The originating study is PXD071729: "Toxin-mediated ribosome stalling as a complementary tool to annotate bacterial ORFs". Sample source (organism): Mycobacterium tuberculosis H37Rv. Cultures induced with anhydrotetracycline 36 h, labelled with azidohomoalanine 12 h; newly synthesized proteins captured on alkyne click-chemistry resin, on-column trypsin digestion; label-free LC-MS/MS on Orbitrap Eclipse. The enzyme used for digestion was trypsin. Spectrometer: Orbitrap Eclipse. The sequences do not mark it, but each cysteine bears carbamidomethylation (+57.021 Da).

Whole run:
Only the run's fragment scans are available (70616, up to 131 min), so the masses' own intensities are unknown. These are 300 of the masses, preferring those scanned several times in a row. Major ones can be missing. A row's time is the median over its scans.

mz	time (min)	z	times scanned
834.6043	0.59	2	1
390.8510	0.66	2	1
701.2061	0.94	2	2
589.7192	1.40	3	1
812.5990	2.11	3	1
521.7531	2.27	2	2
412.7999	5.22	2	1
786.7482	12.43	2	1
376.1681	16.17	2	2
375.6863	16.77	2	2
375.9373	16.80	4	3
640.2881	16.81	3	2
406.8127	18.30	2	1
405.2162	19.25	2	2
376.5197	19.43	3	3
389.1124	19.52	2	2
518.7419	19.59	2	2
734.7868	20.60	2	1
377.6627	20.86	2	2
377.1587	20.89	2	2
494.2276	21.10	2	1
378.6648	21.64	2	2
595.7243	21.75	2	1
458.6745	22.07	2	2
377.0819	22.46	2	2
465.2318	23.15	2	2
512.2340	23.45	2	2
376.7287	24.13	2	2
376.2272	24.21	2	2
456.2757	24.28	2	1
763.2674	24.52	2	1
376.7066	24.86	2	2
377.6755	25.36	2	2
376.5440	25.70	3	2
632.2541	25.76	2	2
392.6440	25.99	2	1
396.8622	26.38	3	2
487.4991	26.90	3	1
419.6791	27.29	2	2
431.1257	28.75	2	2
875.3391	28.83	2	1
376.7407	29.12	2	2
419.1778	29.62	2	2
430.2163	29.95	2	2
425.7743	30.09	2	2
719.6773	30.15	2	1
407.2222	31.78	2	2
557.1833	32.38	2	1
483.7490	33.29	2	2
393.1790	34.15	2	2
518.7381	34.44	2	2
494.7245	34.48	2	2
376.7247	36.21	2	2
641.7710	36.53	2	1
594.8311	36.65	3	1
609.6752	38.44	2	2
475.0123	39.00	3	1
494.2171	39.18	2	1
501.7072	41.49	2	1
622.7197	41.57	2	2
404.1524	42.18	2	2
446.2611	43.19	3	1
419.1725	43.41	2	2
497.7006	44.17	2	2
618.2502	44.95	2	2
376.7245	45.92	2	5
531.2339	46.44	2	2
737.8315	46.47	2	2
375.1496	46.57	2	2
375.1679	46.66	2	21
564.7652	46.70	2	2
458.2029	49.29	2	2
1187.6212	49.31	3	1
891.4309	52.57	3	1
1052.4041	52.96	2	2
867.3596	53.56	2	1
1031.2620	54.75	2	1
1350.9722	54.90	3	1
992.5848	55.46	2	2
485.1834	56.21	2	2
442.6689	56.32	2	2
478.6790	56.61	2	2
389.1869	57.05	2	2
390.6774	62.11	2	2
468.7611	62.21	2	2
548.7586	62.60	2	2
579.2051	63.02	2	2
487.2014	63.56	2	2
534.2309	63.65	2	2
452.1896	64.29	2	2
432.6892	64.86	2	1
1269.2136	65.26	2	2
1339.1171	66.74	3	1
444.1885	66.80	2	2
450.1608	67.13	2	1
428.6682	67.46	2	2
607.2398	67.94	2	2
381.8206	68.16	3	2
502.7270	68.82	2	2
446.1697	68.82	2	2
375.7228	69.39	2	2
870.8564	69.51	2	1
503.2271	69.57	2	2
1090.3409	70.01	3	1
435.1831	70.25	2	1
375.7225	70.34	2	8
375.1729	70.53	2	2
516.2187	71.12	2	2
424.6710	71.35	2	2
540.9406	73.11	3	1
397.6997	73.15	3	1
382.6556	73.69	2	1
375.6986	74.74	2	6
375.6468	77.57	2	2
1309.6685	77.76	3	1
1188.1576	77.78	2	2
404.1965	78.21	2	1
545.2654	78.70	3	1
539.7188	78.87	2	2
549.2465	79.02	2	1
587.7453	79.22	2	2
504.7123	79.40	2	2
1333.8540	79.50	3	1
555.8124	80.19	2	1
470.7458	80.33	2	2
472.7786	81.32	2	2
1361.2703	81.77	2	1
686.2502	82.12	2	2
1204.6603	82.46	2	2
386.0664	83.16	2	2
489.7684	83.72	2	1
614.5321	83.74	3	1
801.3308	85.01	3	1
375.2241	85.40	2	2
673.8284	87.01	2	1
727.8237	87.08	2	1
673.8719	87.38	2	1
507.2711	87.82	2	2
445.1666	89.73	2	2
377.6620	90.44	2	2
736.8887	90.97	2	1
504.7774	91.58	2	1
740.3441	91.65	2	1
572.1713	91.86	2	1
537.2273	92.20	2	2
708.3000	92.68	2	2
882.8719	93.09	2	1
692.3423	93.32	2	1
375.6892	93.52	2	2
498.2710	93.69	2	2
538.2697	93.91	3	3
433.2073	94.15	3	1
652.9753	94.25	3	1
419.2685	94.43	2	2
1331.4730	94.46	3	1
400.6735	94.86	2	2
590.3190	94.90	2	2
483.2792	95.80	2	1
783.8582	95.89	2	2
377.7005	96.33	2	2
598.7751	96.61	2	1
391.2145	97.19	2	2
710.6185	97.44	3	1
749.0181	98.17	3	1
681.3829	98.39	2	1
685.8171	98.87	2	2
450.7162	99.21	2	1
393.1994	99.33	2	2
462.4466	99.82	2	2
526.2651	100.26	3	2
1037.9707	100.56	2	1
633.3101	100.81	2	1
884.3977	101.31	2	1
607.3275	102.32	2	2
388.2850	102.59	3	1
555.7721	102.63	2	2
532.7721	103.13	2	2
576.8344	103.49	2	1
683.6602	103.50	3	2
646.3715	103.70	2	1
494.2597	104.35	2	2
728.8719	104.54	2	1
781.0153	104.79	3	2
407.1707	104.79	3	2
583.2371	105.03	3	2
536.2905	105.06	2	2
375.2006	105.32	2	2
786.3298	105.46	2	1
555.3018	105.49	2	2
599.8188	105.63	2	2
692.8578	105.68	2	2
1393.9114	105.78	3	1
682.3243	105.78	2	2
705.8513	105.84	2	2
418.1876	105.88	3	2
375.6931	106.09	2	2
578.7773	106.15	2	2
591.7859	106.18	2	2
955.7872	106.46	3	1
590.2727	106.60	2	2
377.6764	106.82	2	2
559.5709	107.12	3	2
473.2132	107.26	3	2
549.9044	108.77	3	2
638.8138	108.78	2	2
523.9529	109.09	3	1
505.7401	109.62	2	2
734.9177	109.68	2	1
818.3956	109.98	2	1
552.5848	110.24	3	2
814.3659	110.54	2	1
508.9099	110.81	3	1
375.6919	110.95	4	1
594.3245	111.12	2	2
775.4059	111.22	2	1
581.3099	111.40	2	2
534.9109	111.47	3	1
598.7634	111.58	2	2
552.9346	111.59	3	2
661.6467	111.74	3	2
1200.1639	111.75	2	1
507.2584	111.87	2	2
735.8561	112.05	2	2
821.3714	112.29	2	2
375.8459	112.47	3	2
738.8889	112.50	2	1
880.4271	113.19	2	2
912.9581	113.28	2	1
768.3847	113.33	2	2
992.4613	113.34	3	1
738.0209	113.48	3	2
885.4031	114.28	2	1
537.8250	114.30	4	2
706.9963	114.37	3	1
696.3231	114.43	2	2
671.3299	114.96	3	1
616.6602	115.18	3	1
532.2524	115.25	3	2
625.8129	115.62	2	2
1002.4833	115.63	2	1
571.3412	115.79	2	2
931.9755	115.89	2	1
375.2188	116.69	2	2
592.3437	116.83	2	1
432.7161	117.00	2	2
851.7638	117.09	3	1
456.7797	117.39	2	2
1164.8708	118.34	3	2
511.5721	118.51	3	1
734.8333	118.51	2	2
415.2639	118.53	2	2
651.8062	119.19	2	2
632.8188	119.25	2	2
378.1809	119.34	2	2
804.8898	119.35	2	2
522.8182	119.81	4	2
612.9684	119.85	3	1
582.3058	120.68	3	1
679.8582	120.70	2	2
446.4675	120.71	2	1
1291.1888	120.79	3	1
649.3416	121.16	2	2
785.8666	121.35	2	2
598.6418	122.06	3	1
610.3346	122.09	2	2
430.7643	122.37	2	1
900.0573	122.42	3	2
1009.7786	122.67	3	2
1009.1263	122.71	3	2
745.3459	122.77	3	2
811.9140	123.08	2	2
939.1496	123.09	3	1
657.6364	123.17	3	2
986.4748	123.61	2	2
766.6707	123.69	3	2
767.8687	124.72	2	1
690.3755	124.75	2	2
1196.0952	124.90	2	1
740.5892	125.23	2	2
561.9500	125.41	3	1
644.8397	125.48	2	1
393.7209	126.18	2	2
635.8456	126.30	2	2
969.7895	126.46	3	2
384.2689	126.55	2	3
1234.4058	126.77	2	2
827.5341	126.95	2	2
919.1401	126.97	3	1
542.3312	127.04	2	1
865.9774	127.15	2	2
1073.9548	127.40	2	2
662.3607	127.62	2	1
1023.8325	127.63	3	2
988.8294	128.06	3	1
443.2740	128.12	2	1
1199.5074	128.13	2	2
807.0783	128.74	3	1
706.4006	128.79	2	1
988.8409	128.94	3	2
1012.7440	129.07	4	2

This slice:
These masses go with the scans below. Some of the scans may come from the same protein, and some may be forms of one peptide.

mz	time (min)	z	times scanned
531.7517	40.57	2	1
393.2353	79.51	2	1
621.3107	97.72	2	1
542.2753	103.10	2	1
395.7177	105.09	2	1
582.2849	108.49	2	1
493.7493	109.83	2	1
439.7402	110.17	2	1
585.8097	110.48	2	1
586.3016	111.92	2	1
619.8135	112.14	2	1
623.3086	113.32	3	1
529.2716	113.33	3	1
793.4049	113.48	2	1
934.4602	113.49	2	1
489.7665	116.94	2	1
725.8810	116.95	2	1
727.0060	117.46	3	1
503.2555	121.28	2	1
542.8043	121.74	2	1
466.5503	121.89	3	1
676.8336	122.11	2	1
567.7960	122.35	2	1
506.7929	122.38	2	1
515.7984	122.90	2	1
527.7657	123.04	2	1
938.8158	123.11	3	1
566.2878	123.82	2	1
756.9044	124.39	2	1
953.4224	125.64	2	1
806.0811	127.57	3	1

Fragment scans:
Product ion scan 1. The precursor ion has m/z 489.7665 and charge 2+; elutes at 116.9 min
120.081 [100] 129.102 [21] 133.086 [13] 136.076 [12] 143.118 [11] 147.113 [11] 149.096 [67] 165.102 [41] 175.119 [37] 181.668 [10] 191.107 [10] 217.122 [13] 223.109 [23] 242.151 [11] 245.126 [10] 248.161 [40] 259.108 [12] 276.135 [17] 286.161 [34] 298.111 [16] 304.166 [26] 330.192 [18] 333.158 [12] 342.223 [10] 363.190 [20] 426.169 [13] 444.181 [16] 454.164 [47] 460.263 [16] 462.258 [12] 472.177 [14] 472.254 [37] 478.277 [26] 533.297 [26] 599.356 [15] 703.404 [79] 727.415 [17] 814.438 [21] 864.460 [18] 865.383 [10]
Best hit: FQGLAVDTK
Posterior probability: 0.99
Source protein: Probable CDP-diacylglycerol pyrophosphatase (cdh, P9WPG9)
Annotated peaks:
120.081  imm(F)
129.102  y(1)-H2O
147.113  y(1)
242.151  GLA internal
248.161  y(2)
259.108  b(2)-NH3
276.135  b(2)
333.158  b(3)
363.190  y(3)
462.258  y(4)
533.297  y(5)
703.404  y(7)
814.438  y(8)-NH3

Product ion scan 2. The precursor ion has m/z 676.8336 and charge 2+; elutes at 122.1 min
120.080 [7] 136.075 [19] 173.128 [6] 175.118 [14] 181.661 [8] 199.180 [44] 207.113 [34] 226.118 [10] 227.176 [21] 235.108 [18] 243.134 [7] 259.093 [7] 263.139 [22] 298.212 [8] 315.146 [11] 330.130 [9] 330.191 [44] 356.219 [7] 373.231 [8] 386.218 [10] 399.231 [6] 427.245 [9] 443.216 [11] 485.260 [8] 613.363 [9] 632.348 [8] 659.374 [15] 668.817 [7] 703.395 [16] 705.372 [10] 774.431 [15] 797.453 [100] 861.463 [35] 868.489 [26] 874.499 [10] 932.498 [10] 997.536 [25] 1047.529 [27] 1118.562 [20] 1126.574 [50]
Best hit: AYAN[Deamidated]ASAAMNLVR
Posterior probability: 0.99
Source protein: Phospho-2-dehydro-3-deoxyheptonate aldolase AroG (aroG, O53512)
Annotated peaks:
136.075  imm(Y)
175.118  y(1)
207.113  a(2)
235.108  b(2)
632.348  y(5)
703.395  y(6)
774.431  y(7)
861.463  y(8)
932.498  y(9)
1047.529  y(10)
1118.562  y(11)

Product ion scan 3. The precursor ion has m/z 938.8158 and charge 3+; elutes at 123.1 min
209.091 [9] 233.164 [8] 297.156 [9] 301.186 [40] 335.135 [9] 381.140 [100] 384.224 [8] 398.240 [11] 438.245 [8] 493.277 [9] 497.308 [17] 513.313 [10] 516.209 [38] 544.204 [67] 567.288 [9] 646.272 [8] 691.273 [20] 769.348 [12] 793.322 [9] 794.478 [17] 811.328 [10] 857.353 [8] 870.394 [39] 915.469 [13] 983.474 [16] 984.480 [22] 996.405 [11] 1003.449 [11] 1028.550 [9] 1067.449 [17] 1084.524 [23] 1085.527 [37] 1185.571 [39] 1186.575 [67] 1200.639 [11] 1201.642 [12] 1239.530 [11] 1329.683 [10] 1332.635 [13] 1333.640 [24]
Best hit: VVGQLPTVPAQLTVTATAANATDTDM[Oxidation]GR
Posterior probability: 0.90
Source protein: Probable fatty acid synthase Fas (Fatty acid synthetase) (fas, P95029)
Annotated peaks:
384.224  b(4)
497.308  b(5)
793.322  y(7)-H2O
794.478  b(8)
811.328  y(7)
996.405  y(9)
1003.449  y(10)-CH4SO
1067.449  y(10)
1239.530  y(12)

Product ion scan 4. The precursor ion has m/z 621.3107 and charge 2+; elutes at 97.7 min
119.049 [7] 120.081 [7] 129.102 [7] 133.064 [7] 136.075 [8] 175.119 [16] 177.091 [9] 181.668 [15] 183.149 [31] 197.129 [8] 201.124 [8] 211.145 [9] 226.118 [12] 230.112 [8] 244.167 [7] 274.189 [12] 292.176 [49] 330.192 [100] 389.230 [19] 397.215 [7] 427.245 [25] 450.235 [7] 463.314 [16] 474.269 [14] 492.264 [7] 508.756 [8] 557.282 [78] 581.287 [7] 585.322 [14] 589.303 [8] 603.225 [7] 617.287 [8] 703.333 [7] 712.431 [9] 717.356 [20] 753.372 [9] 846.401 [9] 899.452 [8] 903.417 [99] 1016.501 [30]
Best hit: GAPLGEQDAEVR
Posterior probability: 0.99
Source protein: Bifunctional AAC/APH (Rv3225c, O05841)
Annotated peaks:
175.119  y(1)
183.149  PL-CO internal
211.145  PL internal
226.118  b(3)
274.189  y(2)
474.269  y(4)
508.756  y(9)++
557.282  y(10)++
589.303  y(5)
717.356  y(6)
846.401  y(7)
903.417  y(8)
1016.501  y(9)

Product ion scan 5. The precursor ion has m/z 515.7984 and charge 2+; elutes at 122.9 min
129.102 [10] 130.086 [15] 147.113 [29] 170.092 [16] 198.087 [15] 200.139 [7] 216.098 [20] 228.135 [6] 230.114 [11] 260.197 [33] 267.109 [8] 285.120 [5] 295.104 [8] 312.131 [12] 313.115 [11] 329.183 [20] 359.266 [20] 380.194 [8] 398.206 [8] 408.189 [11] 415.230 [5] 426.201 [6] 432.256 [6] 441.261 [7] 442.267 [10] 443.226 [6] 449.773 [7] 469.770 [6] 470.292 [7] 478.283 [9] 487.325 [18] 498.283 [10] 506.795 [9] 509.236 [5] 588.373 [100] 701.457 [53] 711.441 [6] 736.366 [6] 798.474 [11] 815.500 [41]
Best hit: GGTNLTQVLK
Posterior probability: 0.99
Source protein: Integration host factor (mihF, P71658)
Annotated peaks:
129.102  y(1)-H2O
130.086  y(1)-NH3
147.113  y(1)
198.087  b(3)-H2O
200.139  NL-CO internal
216.098  b(3)
228.135  NL internal
230.114  TQ internal
260.197  y(2)
312.131  b(4)-H2O
313.115  b(4)-NH3
329.183  TNL internal
359.266  y(3)
415.230  a(5)
426.201  b(5)-NH3
442.267  LTQV internal
443.226  b(5)
449.773  y(8)-H2O++
478.283  y(9)-H2O++
487.325  y(4)
506.795  prec-H2O++
588.373  y(5)
701.457  y(6)
798.474  y(7)-NH3
815.500  y(7)

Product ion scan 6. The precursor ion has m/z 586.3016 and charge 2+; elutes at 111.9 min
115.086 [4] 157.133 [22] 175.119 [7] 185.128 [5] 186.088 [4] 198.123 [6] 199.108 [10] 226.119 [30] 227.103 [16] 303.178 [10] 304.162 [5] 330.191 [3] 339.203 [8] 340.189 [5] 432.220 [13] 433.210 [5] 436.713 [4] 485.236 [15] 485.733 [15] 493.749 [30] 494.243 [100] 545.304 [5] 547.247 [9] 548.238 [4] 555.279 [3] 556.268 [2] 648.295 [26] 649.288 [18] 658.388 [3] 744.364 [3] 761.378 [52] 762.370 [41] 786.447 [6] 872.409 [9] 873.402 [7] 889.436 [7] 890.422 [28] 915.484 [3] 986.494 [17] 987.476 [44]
Best hit: ALPQ[Deamidated]LTDEQR
Posterior probability: 0.95
Source protein: Integration host factor (mihF, P71658)
Annotated peaks:
157.133  a(2)
175.119  y(1)
185.128  b(2)
199.108  PQ[Deamidated]-CO internal
227.103  PQ[Deamidated] internal
303.178  y(2)
340.189  LPQ[Deamidated] internal
432.220  y(3)
436.713  y(7)-H2O++
485.236  y(8)-H2O++
485.733  y(8)-NH3++
494.243  y(8)++
547.247  y(4)
648.295  y(5)
761.378  y(6)
872.409  y(7)-H2O
873.402  y(7)-NH3
890.422  y(7)
987.476  y(8)

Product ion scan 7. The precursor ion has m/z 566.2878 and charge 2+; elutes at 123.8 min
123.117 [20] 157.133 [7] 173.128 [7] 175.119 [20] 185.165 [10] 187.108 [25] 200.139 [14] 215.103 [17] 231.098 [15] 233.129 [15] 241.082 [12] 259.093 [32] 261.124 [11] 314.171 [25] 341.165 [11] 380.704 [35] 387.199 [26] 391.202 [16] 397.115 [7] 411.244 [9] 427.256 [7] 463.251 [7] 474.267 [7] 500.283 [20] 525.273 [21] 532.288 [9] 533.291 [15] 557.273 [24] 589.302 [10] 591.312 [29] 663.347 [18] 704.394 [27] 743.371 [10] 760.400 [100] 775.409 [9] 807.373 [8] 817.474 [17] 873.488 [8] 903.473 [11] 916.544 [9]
Best hit: EELPYLPDR
Posterior probability: 0.99
Source protein: Dimethylallyltranstransferase (grcC2, O05572)
Annotated peaks:
175.119  y(1)
231.098  a(2)
233.129  PY-CO internal
241.082  b(2)-H2O
259.093  b(2)
261.124  PY internal
380.704  y(6)++
387.199  y(3)
500.283  y(4)
663.347  y(5)
743.371  y(6)-NH3
760.400  y(6)
873.488  y(7)

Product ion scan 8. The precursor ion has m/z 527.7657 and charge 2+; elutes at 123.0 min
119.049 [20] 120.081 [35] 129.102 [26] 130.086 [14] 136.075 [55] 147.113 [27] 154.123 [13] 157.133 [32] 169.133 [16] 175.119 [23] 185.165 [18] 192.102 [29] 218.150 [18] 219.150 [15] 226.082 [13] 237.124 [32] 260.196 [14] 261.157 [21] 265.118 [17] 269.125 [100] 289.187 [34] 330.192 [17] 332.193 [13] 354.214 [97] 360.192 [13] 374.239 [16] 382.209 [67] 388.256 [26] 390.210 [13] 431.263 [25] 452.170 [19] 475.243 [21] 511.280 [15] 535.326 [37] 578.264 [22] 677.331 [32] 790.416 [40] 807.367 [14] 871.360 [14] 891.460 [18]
Best hit: YTLVDMANK
Posterior probability: 0.99
Source protein: Serine/threonine-protein kinase PknG (pknG, P9WI73)
Annotated peaks:
129.102  y(1)-H2O
130.086  y(1)-NH3
136.075  imm(Y)
147.113  y(1)
237.124  a(2)
261.157  y(2)
265.118  b(2)
332.193  y(3)
360.192  b(3)-H2O
578.264  y(5)
677.331  y(6)
790.416  y(7)
891.460  y(8)

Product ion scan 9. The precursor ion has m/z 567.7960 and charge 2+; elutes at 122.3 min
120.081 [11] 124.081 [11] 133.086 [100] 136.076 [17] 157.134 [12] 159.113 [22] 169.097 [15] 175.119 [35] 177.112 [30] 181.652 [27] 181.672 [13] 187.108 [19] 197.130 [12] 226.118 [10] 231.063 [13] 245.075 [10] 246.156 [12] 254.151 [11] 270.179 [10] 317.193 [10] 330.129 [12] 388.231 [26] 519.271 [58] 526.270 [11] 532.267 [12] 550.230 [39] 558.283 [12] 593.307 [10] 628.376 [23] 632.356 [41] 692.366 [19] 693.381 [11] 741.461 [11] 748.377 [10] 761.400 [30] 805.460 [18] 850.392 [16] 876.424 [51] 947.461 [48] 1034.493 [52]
Best hit: DDVIVM[Oxidation]LSAR
Posterior probability: 0.90
Source protein: Conserved alanine rich protein (Rv2844, I6Y1V1)
Annotated peaks:
175.119  y(1)
231.063  b(2)
246.156  y(2)
330.129  b(3)
593.307  y(5)
628.376  y(6)-CH4SO
741.461  y(7)-CH4SO
805.460  y(7)
Another precursor seems to contribute: VSADELMAAAR (2+, m/z 567.28): b(2) 187.108, y(3) 317.193, y(4) 388.231, y(5) 519.271, y(6) 632.356, y(7) 761.400, y(8) 876.424, y(9) 947.461, y(10) 1034.493

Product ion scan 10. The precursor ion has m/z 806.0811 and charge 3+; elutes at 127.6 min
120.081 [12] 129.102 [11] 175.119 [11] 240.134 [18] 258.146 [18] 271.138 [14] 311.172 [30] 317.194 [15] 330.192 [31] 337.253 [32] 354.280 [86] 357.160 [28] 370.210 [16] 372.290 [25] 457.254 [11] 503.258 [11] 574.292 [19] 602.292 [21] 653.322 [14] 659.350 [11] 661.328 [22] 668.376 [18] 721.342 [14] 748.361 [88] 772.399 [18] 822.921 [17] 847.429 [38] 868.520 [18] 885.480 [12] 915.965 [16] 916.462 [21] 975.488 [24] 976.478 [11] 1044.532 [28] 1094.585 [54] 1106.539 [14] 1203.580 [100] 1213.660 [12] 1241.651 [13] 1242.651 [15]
Best hit: GVTAPIAAAGYQLPMQVSSAADAAR
Posterior probability: 0.99
Source protein: Conserved alanine rich protein (Rv2844, I6Y1V1)
Annotated peaks:
129.102  a(2)
175.119  y(1)
240.134  b(3)-H2O
258.146  b(3)
271.138  AAAG internal
311.172  b(4)-H2O
317.194  y(3)
357.160  PMQ internal
503.258  y(5)
574.292  y(6)
602.292  y(12)++
661.328  y(7)
748.361  y(8)
847.429  y(9)
975.488  y(10)
1044.532  y(21)++
1106.539  y(11)
1203.580  y(12)
1213.660  b(13)

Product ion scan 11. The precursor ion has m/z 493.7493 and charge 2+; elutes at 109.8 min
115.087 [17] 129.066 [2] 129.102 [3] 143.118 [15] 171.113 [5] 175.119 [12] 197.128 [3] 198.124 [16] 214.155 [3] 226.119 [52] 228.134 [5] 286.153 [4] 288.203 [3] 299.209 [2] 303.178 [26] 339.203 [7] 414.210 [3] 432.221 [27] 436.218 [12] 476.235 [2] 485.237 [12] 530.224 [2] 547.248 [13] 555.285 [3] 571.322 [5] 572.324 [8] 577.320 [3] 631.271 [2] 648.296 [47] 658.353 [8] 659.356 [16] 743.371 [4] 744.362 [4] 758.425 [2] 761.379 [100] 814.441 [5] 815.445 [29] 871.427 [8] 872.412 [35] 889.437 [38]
Against scan 6, this peptide measures about 185.10 Da lighter. The peaks in common include that scan's y(1), y(2), y(3), y(4), y(5) and y(6).
Best hit: PQLTDEQR
Posterior probability: 0.99
Source protein: Integration host factor (mihF, P71658)
Annotated peaks:
175.119  y(1)
198.124  a(2)
226.119  b(2)
286.153  y(2)-NH3
303.178  y(2)
339.203  b(3)
414.210  y(3)-H2O
432.221  y(3)
436.218  y(7)-H2O++
485.237  prec-NH3++
530.224  y(4)-NH3
547.248  y(4)
631.271  y(5)-NH3
648.296  y(5)
743.371  y(6)-H2O
761.379  y(6)
871.427  y(7)-H2O
872.412  y(7)-NH3
889.437  y(7)

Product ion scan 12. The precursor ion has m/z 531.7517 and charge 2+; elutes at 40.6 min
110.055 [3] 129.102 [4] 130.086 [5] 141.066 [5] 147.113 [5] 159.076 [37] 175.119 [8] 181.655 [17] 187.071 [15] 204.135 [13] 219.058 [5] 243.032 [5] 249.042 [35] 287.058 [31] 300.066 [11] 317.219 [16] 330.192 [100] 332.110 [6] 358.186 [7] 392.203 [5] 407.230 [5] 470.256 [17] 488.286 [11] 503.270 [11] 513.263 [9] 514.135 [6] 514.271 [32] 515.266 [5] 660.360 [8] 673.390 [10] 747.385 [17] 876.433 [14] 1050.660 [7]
Best hit: DAESDEVLGK
Posterior probability: 0.99
Source protein: Integration host factor (mihF, P71658)
Annotated peaks:
129.102  y(1)-H2O
130.086  y(1)-NH3
147.113  y(1)
159.076  a(2)
187.071  b(2)
204.135  y(2)
317.219  y(3)
332.110  ESD internal
660.360  y(6)
747.385  y(7)
876.433  y(8)

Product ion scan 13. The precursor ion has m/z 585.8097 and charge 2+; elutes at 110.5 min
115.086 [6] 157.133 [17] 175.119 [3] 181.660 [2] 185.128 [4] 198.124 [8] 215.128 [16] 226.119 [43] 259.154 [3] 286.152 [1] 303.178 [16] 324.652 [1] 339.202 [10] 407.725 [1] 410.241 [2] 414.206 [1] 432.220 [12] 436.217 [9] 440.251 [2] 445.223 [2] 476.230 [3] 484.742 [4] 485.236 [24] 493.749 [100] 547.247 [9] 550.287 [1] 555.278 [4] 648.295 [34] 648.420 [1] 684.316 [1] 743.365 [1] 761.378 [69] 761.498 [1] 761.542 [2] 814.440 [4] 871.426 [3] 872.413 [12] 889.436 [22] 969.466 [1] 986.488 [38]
Against scan 6, this peptide measures about 0.98 Da lighter. Recurring here: that scan's b(2), y(1), y(2), y(3), y(4), y(5) and y(6). Moved by the same mass, divided by the ion's charge: that scan's y(7) to 889.436, y(8) to 986.488, y(8)++ to 493.749.
Best hit: ALPQLTDEQR
Posterior probability: 0.99
Source protein: Integration host factor (mihF, P71658)
Annotated peaks:
157.133  a(2)
175.119  y(1)
185.128  b(2)
198.124  PQ-CO internal
226.119  PQ internal
286.152  y(2)-NH3
303.178  y(2)
324.652  y(5)++
339.202  LPQ internal
410.241  b(4)
414.206  y(3)-H2O
432.220  y(3)
436.217  y(7)-H2O++
440.251  PQLT internal
445.223  y(7)++
484.742  y(8)-H2O++
485.236  y(8)-NH3++
493.749  y(8)++
547.247  y(4)
550.287  y(9)++
555.278  PQLTD internal
648.295  y(5)
684.316  PQLTDE internal
743.365  y(6)-H2O
761.378  y(6)
871.426  y(7)-H2O
872.413  y(7)-NH3
889.436  y(7)
969.466  y(8)-NH3
986.488  y(8)

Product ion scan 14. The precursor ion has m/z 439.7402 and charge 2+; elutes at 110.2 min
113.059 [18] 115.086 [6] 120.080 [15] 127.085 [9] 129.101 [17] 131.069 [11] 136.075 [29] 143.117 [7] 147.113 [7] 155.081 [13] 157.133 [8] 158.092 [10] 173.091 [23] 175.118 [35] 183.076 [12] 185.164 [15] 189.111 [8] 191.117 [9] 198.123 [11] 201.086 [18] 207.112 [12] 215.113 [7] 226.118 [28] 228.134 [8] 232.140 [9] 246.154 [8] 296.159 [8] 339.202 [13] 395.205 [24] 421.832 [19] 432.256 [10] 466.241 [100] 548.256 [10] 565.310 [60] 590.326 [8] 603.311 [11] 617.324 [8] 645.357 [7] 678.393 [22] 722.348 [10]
Best hit: EALVAYGR
Posterior probability: 0.99
Source protein: (2E,6E)-farnesyl diphosphate synthase (Rv3398c, P9WKH1)
Annotated peaks:
136.075  imm(Y)
158.092  y(1)-NH3
173.091  a(2)
175.118  y(1)
183.076  b(2)-H2O
201.086  b(2)
215.113  y(2)-NH3
232.140  y(2)
296.159  b(3)-H2O
395.205  y(3)
466.241  y(4)
565.310  y(5)
678.393  y(6)

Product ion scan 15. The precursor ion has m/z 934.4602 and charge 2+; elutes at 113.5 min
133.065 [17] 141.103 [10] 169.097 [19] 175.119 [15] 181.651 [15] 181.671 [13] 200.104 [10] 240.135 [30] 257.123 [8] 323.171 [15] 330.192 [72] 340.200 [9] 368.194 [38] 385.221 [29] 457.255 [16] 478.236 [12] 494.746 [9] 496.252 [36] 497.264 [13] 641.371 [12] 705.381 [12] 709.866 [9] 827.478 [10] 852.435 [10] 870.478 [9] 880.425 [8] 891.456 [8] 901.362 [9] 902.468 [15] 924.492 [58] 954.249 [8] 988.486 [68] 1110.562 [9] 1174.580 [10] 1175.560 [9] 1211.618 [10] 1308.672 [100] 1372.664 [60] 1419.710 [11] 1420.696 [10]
Best hit: PAAQQPTWPADQALAM[Oxidation]R
Posterior probability: 0.99
Source protein: Phospho-2-dehydro-3-deoxyheptonate aldolase AroG (aroG, O53512)
Annotated peaks:
141.103  a(2)
169.097  b(2)
175.119  y(1)
240.135  b(3)
340.200  a(4)
368.194  b(4)
478.236  b(5)-H2O
494.746  y(9)++
496.252  b(5)
641.371  y(6)-CH4SO
705.381  y(6)
852.435  a(8)
880.425  b(8)
924.492  y(9)-CH4SO
988.486  y(9)
1110.562  y(10)-CH4SO
1174.580  y(10)
1211.618  y(11)-CH4SO
1308.672  y(12)-CH4SO
1372.664  y(12)

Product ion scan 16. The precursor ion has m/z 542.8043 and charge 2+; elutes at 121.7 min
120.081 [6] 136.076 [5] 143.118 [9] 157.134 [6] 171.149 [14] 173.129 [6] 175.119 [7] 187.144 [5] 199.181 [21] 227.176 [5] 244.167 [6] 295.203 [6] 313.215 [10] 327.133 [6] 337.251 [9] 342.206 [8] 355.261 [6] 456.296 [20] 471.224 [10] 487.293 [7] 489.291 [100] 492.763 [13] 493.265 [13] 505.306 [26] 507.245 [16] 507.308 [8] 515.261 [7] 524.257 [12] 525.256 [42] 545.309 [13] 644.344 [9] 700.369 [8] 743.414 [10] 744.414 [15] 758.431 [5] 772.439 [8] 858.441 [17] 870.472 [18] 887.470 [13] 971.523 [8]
Best hit: ITGIEDPALR
Posterior probability: 0.90
Source protein: Probable CDP-diacylglycerol pyrophosphatase (cdh, P9WPG9)
Annotated peaks:
175.119  y(1)
187.144  a(2)
244.167  a(3)
456.296  y(4)
700.369  y(6)
870.472  y(8)
971.523  y(9)

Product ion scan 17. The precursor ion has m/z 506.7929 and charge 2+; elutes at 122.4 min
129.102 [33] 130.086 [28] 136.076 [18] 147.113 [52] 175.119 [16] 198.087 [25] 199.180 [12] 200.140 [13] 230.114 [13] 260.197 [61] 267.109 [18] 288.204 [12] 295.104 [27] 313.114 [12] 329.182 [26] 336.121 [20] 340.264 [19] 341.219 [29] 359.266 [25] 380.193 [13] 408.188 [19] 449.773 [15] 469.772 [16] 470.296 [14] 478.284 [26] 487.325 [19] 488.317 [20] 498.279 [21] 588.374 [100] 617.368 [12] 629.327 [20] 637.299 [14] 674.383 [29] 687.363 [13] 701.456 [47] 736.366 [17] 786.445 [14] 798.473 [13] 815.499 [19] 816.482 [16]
Compared with scan 5, this peptide measures about 18.01 Da lighter. Shared peaks include scan 5's y(1), y(2), y(3), y(4), y(5), y(6) and y(7). Shifted by that mass: that scan's b(3) to 198.087.
Best hit: GGT[Dehydrated]NLTQVLK
Posterior probability: 0.90
Source protein: Integration host factor (mihF, P71658)
Annotated peaks:
129.102  y(1)-H2O
130.086  y(1)-NH3
147.113  y(1)
198.087  b(3)
230.114  TQ internal
260.197  y(2)
295.104  b(4)-NH3
329.182  NLT internal
341.219  QVL internal
359.266  y(3)
408.188  b(5)-NH3
449.773  y(8)++
469.772  y(9)-NH3++
470.296  y(4)-NH3
478.284  y(9)++
487.325  y(4)
498.279  prec-NH3++
588.374  y(5)
637.299  b(7)-NH3
701.456  y(6)
736.366  b(8)-NH3
798.473  y(7)-NH3
815.499  y(7)

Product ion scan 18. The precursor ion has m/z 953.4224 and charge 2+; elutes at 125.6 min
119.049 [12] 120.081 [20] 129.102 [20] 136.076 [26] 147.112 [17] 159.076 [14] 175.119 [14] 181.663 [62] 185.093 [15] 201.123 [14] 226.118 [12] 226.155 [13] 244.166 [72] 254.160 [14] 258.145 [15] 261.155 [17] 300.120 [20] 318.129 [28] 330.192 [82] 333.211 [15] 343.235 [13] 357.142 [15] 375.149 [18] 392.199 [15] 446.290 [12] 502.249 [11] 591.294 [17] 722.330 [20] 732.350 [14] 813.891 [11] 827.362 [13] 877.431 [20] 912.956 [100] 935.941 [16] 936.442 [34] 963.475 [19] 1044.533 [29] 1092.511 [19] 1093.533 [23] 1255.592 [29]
Best hit: TGTDFEYELQMAQMNK
Posterior probability: 0.99
Source protein: Phosphopantetheine adenylyltransferase (coaD, P9WPA5)
Annotated peaks:
120.081  imm(F)
129.102  y(1)-H2O
136.076  imm(Y)
147.112  y(1)
159.076  b(2)
261.155  y(2)
357.142  b(4)-H2O
375.149  b(4)
392.199  y(3)
591.294  y(5)
722.330  y(6)
963.475  y(8)
1092.511  y(9)
1255.592  y(10)

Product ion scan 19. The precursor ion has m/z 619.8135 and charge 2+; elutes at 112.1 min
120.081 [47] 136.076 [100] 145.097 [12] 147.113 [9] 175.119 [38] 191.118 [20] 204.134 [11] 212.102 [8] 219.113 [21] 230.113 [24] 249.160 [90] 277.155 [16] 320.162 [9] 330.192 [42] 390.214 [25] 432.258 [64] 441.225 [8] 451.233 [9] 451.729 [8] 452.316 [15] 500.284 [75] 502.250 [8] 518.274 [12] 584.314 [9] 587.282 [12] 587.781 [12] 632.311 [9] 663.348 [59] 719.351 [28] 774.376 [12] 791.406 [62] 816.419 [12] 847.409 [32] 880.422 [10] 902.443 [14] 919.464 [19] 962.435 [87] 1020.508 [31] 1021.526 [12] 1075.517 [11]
Best hit: FATQQYPLDR
Posterior probability: 0.99
Source protein: Putative diacyglycerol O-acyltransferase Rv3480c (Rv3480c, P9WKA7) (or a close relative)
Annotated peaks:
120.081  imm(F)
136.076  imm(Y)
175.119  y(1)
191.118  a(2)
212.102  TQ-H2O internal
219.113  b(2)
230.113  TQ internal
320.162  b(3)
451.233  y(7)-H2O++
451.729  y(7)-NH3++
500.284  y(4)
502.250  y(8)-NH3++
663.348  y(5)
774.376  y(6)-NH3
791.406  y(6)
902.443  y(7)-NH3
919.464  y(7)
1020.508  y(8)
Another precursor seems to contribute: YLDGASNGAWGK (2+, m/z 619.79): y(1) 147.113, y(2) 204.134, b(2) 277.155, y(3) 390.214, y(5) 518.274, y(6) 632.311, y(7) 719.351, y(9) 847.409, y(10) 962.435, y(11) 1075.517

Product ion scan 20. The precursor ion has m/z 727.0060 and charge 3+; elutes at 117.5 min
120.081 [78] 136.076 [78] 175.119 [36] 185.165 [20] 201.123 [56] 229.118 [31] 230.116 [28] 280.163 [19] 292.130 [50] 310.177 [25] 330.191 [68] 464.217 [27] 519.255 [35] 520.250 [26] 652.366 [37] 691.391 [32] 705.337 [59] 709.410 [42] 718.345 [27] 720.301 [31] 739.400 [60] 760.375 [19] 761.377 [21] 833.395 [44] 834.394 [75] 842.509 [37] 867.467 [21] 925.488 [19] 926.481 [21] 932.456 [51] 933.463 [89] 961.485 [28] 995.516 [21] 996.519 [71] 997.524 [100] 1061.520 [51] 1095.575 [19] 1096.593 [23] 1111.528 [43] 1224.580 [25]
Best hit: TGAYAPCTFVDEQSGTALYK
Posterior probability: 0.90
Source protein: Probable CDP-diacylglycerol pyrophosphatase (cdh, P9WPG9)
Annotated peaks:
120.081  imm(F)
136.076  imm(Y)
230.116  b(3)
292.130  GAY internal
310.177  y(2)
464.217  b(5)
652.366  y(6)
720.301  PCTFVD internal
739.400  y(7)
867.467  y(8)
996.519  y(9)
1111.528  y(10)
Another precursor seems to contribute: DIYQVQWTEGGR (2+, m/z 726.35): y(1) 175.119, b(2) 229.118, y(5) 519.255, y(6) 705.337, y(7) 833.395, y(8) 932.456

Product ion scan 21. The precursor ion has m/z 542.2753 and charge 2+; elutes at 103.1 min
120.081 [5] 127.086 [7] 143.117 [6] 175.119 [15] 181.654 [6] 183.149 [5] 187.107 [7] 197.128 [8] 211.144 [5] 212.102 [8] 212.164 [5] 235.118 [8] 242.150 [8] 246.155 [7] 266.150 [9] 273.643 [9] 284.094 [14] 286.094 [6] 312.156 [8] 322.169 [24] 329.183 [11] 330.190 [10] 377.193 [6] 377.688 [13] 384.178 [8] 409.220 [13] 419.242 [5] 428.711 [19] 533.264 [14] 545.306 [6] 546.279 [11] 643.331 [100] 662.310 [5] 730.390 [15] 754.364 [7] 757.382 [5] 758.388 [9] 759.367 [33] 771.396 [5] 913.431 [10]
Best hit: GLGPPDDTGVR
Posterior probability: 0.99
Source protein: Anti-sigma-L factor RslA (rslA, P9WJ67)
Annotated peaks:
143.117  a(2)
175.119  y(1)
428.711  y(8)++
533.264  prec-H2O++
662.310  y(6)
759.367  y(7)
913.431  y(9)

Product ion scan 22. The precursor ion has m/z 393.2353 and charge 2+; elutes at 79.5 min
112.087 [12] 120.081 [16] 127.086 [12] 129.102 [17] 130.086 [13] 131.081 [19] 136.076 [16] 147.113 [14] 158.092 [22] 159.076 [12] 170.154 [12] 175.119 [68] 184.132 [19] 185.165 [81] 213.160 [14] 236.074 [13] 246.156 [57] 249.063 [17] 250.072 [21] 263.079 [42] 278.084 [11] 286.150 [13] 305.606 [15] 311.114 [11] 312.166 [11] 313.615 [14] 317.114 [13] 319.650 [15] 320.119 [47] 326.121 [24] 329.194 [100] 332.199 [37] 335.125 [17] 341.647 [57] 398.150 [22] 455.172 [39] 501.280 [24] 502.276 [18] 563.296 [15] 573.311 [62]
Best hit: VLAAQQR
Posterior probability: 0.90
Source protein: Peptidase M20 domain-containing protein 2 (amiB1, L7N690)
Annotated peaks:
112.087  imm(R-NH3)
158.092  y(1)-NH3
175.119  y(1)
185.165  a(2)
213.160  b(2)
286.150  y(2)-NH3
502.276  y(4)
573.311  y(5)

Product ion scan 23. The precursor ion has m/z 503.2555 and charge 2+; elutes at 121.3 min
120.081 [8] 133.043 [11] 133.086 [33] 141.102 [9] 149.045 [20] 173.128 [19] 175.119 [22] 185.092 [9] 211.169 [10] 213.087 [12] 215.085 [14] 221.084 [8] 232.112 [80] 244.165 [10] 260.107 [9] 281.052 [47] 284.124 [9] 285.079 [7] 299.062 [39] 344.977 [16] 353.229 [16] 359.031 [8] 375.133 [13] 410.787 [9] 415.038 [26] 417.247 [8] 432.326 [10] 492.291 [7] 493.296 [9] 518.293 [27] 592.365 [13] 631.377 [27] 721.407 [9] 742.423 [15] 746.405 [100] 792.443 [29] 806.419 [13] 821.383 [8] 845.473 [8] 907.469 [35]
Best hit: CVDLTLER
Posterior probability: 0.99
Source protein: Probable short-chain type dehydrogenase/reductase (fabG5, I6YEB6)
Annotated peaks:
133.043  a(1)
175.119  y(1)
232.112  a(2)
260.107  b(2)
375.133  b(3)
417.247  y(3)
518.293  y(4)
631.377  y(5)
746.405  y(6)
845.473  y(7)

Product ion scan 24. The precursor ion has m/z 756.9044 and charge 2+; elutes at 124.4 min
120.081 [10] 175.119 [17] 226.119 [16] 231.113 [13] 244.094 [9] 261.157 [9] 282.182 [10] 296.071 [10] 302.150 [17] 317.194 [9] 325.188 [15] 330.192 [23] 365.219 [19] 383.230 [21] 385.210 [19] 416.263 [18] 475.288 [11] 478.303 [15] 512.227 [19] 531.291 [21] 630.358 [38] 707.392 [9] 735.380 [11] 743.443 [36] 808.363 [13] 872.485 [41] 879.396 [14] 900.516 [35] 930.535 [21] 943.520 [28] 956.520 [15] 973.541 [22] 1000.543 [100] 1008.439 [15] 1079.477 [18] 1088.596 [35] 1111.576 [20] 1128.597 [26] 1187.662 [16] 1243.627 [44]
Best hit: VGIDQGAEIVDVAAR
Posterior probability: 0.99
Source protein: Probable fatty acid synthase Fas (Fatty acid synthetase) (fas, P95029)
Annotated peaks:
175.119  y(1)
244.094  DQ internal
317.194  y(3)
385.210  b(4)
416.263  y(4)
531.291  y(5)
630.358  y(6)
743.443  y(7)
872.485  y(8)
943.520  y(9)
1000.543  y(10)
1111.576  y(11)-NH3
1128.597  y(11)
1243.627  y(12)
Another precursor seems to contribute: FTALAEAGDEQFGR (2+, m/z 756.36): y(7) 808.363, y(8) 879.396, y(9) 1008.439, y(10) 1079.477

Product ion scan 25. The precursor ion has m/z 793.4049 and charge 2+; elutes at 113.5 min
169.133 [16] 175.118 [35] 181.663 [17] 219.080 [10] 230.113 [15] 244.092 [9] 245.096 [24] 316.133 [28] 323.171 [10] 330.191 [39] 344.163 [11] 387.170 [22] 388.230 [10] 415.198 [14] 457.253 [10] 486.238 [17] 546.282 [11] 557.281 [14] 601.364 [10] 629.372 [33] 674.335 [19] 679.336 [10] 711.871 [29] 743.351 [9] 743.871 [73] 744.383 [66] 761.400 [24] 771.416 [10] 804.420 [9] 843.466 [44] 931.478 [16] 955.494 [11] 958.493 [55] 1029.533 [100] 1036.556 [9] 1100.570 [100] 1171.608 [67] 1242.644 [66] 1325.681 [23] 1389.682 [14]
Best hit: VPM[Oxidation]AAAADVDAAVAAAR
Posterior probability: 0.99
Source protein: Probable aldehyde dehydrogenase (Rv0223c, I6X8S7)
Annotated peaks:
169.133  a(2)
175.118  y(1)
219.080  M[Oxidation]A internal
245.096  PM[Oxidation] internal
316.133  PM[Oxidation]A internal
344.163  b(3)
387.170  PM[Oxidation]AA internal
388.230  y(4)
415.198  b(4)
486.238  b(5)
557.281  b(6)
629.372  y(7)
679.336  b(8)-CH4SO
711.871  y(16)-CH4SO++
743.871  y(16)++
761.400  prec-CH4SO++
843.466  y(9)
958.493  y(10)
1029.533  y(11)
1100.570  y(12)
1171.608  y(13)
1242.644  y(14)
1325.681  y(15)-CH4SO
1389.682  y(15)

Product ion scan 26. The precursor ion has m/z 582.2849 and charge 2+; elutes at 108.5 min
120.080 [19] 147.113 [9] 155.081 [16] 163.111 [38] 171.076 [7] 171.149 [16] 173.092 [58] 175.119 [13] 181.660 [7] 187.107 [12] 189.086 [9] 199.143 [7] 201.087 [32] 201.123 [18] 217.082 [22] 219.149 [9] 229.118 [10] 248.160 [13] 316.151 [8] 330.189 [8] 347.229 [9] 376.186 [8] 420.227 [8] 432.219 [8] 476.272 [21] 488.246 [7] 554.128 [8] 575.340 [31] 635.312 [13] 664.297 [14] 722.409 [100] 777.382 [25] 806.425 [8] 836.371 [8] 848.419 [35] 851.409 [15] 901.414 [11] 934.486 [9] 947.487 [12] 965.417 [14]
Best hit: TDVALDECLK
Posterior probability: 0.99
Source protein: (2E,6E)-farnesyl diphosphate synthase (Rv3398c, P9WKH1)
Annotated peaks:
147.113  y(1)
189.086  a(2)
217.082  b(2)
316.151  b(3)
420.227  y(3)
664.297  y(5)
777.382  y(6)
848.419  y(7)
947.487  y(8)

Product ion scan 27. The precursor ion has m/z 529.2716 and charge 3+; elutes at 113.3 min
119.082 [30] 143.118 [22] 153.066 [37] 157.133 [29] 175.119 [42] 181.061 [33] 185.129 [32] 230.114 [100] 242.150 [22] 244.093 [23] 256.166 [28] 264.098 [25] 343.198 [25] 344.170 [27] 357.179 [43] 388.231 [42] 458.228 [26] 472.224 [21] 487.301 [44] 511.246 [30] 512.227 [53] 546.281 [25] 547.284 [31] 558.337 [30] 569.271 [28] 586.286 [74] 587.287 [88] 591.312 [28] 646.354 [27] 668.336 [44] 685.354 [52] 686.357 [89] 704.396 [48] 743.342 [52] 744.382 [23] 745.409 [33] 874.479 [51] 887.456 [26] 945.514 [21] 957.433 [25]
The same neutral mass as scan 25, at another charge and at about the same time. Recurring here: scan 25's b(3), y(1) and y(4).
Best hit: VPM[Oxidation]AAAADVDAAVAAAR
Posterior probability: 0.90
Source protein: Probable aldehyde dehydrogenase (Rv0223c, I6X8S7)
Annotated peaks:
175.119  y(1)
344.170  b(3)
388.231  y(4)
487.301  y(5)
558.337  y(6)
743.342  b(8)
957.433  b(10)

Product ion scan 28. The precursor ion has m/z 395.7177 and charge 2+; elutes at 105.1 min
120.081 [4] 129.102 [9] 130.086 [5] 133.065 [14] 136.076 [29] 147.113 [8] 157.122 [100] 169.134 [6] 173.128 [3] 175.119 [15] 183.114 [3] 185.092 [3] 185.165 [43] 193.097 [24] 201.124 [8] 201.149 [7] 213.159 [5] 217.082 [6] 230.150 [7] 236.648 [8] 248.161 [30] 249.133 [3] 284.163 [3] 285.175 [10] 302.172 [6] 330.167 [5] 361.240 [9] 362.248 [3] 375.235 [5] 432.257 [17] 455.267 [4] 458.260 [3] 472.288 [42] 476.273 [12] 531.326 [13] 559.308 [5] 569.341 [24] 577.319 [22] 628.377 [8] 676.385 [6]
Best hit: GYPPSIR picked at isotope +1
Posterior probability: 0.95
Source protein: LexA repressor (lexA, P9WHR7)
Annotated peaks:
136.076  imm(Y)
175.119  y(1)
193.097  a(2)
236.648  y(4)++
285.175  y(5)++
375.235  y(3)
472.288  y(4)
569.341  y(5)

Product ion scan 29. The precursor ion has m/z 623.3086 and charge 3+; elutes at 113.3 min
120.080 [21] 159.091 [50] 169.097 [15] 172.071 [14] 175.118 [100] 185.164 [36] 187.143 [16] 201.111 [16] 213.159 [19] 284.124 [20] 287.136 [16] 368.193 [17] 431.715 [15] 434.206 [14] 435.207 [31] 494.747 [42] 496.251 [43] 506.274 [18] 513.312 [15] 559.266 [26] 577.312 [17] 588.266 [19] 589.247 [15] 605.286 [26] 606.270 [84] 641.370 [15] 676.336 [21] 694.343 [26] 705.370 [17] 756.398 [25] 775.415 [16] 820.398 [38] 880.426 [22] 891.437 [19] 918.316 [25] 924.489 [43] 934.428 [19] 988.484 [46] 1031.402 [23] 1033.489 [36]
Same neutral mass as scan 15, in a different charge state and at about the same time. Recurring here: scan 15's b(2), b(4), b(5), b(8), y(1), y(6), y(9) and y(9)++.
Best hit: PAAQQPTWPADQALAM[Oxidation]R
Posterior probability: 0.99
Source protein: Phospho-2-dehydro-3-deoxyheptonate aldolase AroG (aroG, O53512)
Annotated peaks:
159.091  imm(W)
169.097  b(2)
175.118  y(1)
284.124  PAD internal
368.193  b(4)
494.747  y(9)++
496.251  b(5)
506.274  y(4)
513.312  y(5)-CH4SO
577.312  y(5)
641.370  y(6)-CH4SO
676.336  b(7)-H2O
694.343  b(7)
705.370  y(6)
756.398  y(7)-CH4SO
820.398  y(7)
880.426  b(8)
891.437  y(8)
924.489  y(9)-CH4SO
988.484  y(9)

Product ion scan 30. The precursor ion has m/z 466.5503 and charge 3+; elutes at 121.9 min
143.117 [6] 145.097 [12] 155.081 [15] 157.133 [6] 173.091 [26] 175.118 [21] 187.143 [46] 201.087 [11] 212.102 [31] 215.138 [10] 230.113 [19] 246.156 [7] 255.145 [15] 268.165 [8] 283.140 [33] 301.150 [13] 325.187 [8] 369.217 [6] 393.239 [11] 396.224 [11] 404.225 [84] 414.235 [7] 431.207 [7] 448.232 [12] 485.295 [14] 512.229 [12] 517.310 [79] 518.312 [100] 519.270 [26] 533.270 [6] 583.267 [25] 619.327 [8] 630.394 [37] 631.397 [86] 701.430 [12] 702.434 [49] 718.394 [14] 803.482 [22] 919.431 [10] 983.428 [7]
Best hit: AETLGDDIAW[Trp->Kynurenin]M[Oxidation]R
Posterior probability: 0.40
Competing matches: another sequence or form (prob. 0.60)
Source protein: Phosphoenolpyruvate carboxykinase [GTP] (pckG, P9WIH3), if the peptide is right
Annotated peaks:
173.091  a(2)
175.118  y(1)
201.087  b(2)
448.232  y(3)-CH4SO
512.229  y(3)
519.270  y(4)-CH4SO
583.267  y(4)
919.431  y(8)-CH4SO
983.428  y(8)

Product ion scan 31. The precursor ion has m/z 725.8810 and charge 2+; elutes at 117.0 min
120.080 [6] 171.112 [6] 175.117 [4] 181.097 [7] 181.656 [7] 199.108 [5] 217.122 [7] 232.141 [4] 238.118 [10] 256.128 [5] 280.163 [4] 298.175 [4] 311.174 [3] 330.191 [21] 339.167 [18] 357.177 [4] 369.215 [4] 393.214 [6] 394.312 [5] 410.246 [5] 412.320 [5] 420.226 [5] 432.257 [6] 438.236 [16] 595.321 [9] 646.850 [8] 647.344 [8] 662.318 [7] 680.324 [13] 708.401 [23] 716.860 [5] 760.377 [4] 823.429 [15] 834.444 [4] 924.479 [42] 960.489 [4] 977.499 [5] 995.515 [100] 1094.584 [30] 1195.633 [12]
Best hit: TGPTVATDIYTVGR
Posterior probability: 0.99
Source protein: Serine/threonine-protein kinase PknG (pknG, P9WI73)
Annotated peaks:
171.112  VA internal
175.117  y(1)
181.097  PT-H2O internal
199.108  PT internal
232.141  y(2)
238.118  b(3)-H2O
256.128  b(3)
298.175  PTV internal
339.167  b(4)-H2O
357.177  b(4)
369.215  PTVA internal
432.257  y(4)
438.236  b(5)-H2O
595.321  y(5)
646.850  y(12)++
708.401  y(6)
823.429  y(7)
924.479  y(8)
977.499  y(9)-H2O
995.515  y(9)
1094.584  y(10)
1195.633  y(11)

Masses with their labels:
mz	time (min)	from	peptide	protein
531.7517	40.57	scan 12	DAESDEVLGK	mihF
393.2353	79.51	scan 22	VLAAQQR	amiB1
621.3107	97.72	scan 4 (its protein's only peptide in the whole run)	GAPLGEQDAEVR	Bifunctional AAC/APH (O05841) (rests on one peptide)
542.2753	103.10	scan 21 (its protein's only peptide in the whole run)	GLGPPDDTGVR	rslA (rests on one peptide)
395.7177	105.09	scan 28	GYPPSIR picked at isotope +1	lexA
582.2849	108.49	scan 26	TDVALDECLK	Rv3398c
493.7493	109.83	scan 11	PQLTDEQR	mihF
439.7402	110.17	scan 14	EALVAYGR	Rv3398c
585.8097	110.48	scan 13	ALPQLTDEQR	mihF
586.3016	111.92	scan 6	ALPQ[Deamidated]LTDEQR	mihF
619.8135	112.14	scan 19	FATQQYPLDR	Rv3480c (or a close relative)
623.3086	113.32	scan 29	PAAQQPTWPADQALAM[Oxidation]R	aroG
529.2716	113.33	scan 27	VPM[Oxidation]AAAADVDAAVAAAR	Probable aldehyde dehydrogenase (I6X8S7)
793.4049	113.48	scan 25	VPM[Oxidation]AAAADVDAAVAAAR	Probable aldehyde dehydrogenase (I6X8S7)
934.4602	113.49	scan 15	PAAQQPTWPADQALAM[Oxidation]R	aroG
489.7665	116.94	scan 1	FQGLAVDTK	cdh
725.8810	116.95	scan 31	TGPTVATDIYTVGR	pknG
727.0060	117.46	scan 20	TGAYAPCTFVDEQSGTALYK	cdh
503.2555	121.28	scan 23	CVDLTLER	fabG5
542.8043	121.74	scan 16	ITGIEDPALR	cdh
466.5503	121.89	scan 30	AETLGDDIAW[Trp->Kynurenin]M[Oxidation]R (only a guess)	pckG, if the peptide is right
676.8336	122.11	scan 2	AYAN[Deamidated]ASAAMNLVR	aroG
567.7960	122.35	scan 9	DDVIVM[Oxidation]LSAR	Conserved alanine rich protein (I6Y1V1)
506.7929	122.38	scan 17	GGT[Dehydrated]NLTQVLK	mihF
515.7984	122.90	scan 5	GGTNLTQVLK	mihF
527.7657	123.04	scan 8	YTLVDMANK	pknG
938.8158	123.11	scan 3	VVGQLPTVPAQLTVTATAANATDTDM[Oxidation]GR	fas
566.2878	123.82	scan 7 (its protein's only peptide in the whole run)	EELPYLPDR	grcC2 (rests on one peptide)
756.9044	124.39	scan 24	VGIDQGAEIVDVAAR	fas
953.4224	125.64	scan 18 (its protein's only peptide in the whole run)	TGTDFEYELQMAQMNK	coaD (rests on one peptide)
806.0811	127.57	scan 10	GVTAPIAAAGYQLPMQVSSAADAAR	Conserved alanine rich protein (I6Y1V1)

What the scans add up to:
- Scans 1, 16 and 20: 3 peptides of Probable CDP-diacylglycerol pyrophosphatase (cdh, P9WPG9). These scans cover residues 59-78, 94-103 and 187-195 of its 260 residues.
- Scans 2, 15 and 29: 2 peptides of Phospho-2-dehydro-3-deoxyheptonate aldolase AroG (aroG, O53512). These scans cover residues 33-49 and 172-184 of its 462 residues.
- Scans 3 and 24: 2 peptides of Probable fatty acid synthase Fas (Fatty acid synthetase) (fas, P95029). These scans cover residues 1126-1153 and 1300-1314 of its 3069 residues.
- Scans 5, 6, 11, 12, 13 and 17: 4 peptides of Integration host factor (mihF, P71658). These scans cover residues 2-11 and 35-54 of its 105 residues.
- Scans 8 and 31: 2 peptides of Serine/threonine-protein kinase PknG (pknG, P9WI73). These scans cover residues 320-333 and 735-743 of its 750 residues.
- Scans 9 and 10: 2 peptides of Conserved alanine rich protein (Rv2844, I6Y1V1). These scans cover residues 67-101 of its 162 residues.
- Scans 14 and 26: 2 peptides of (2E,6E)-farnesyl diphosphate synthase (Rv3398c, P9WKH1). These scans cover residues 187-196 and 225-232 of its 359 residues.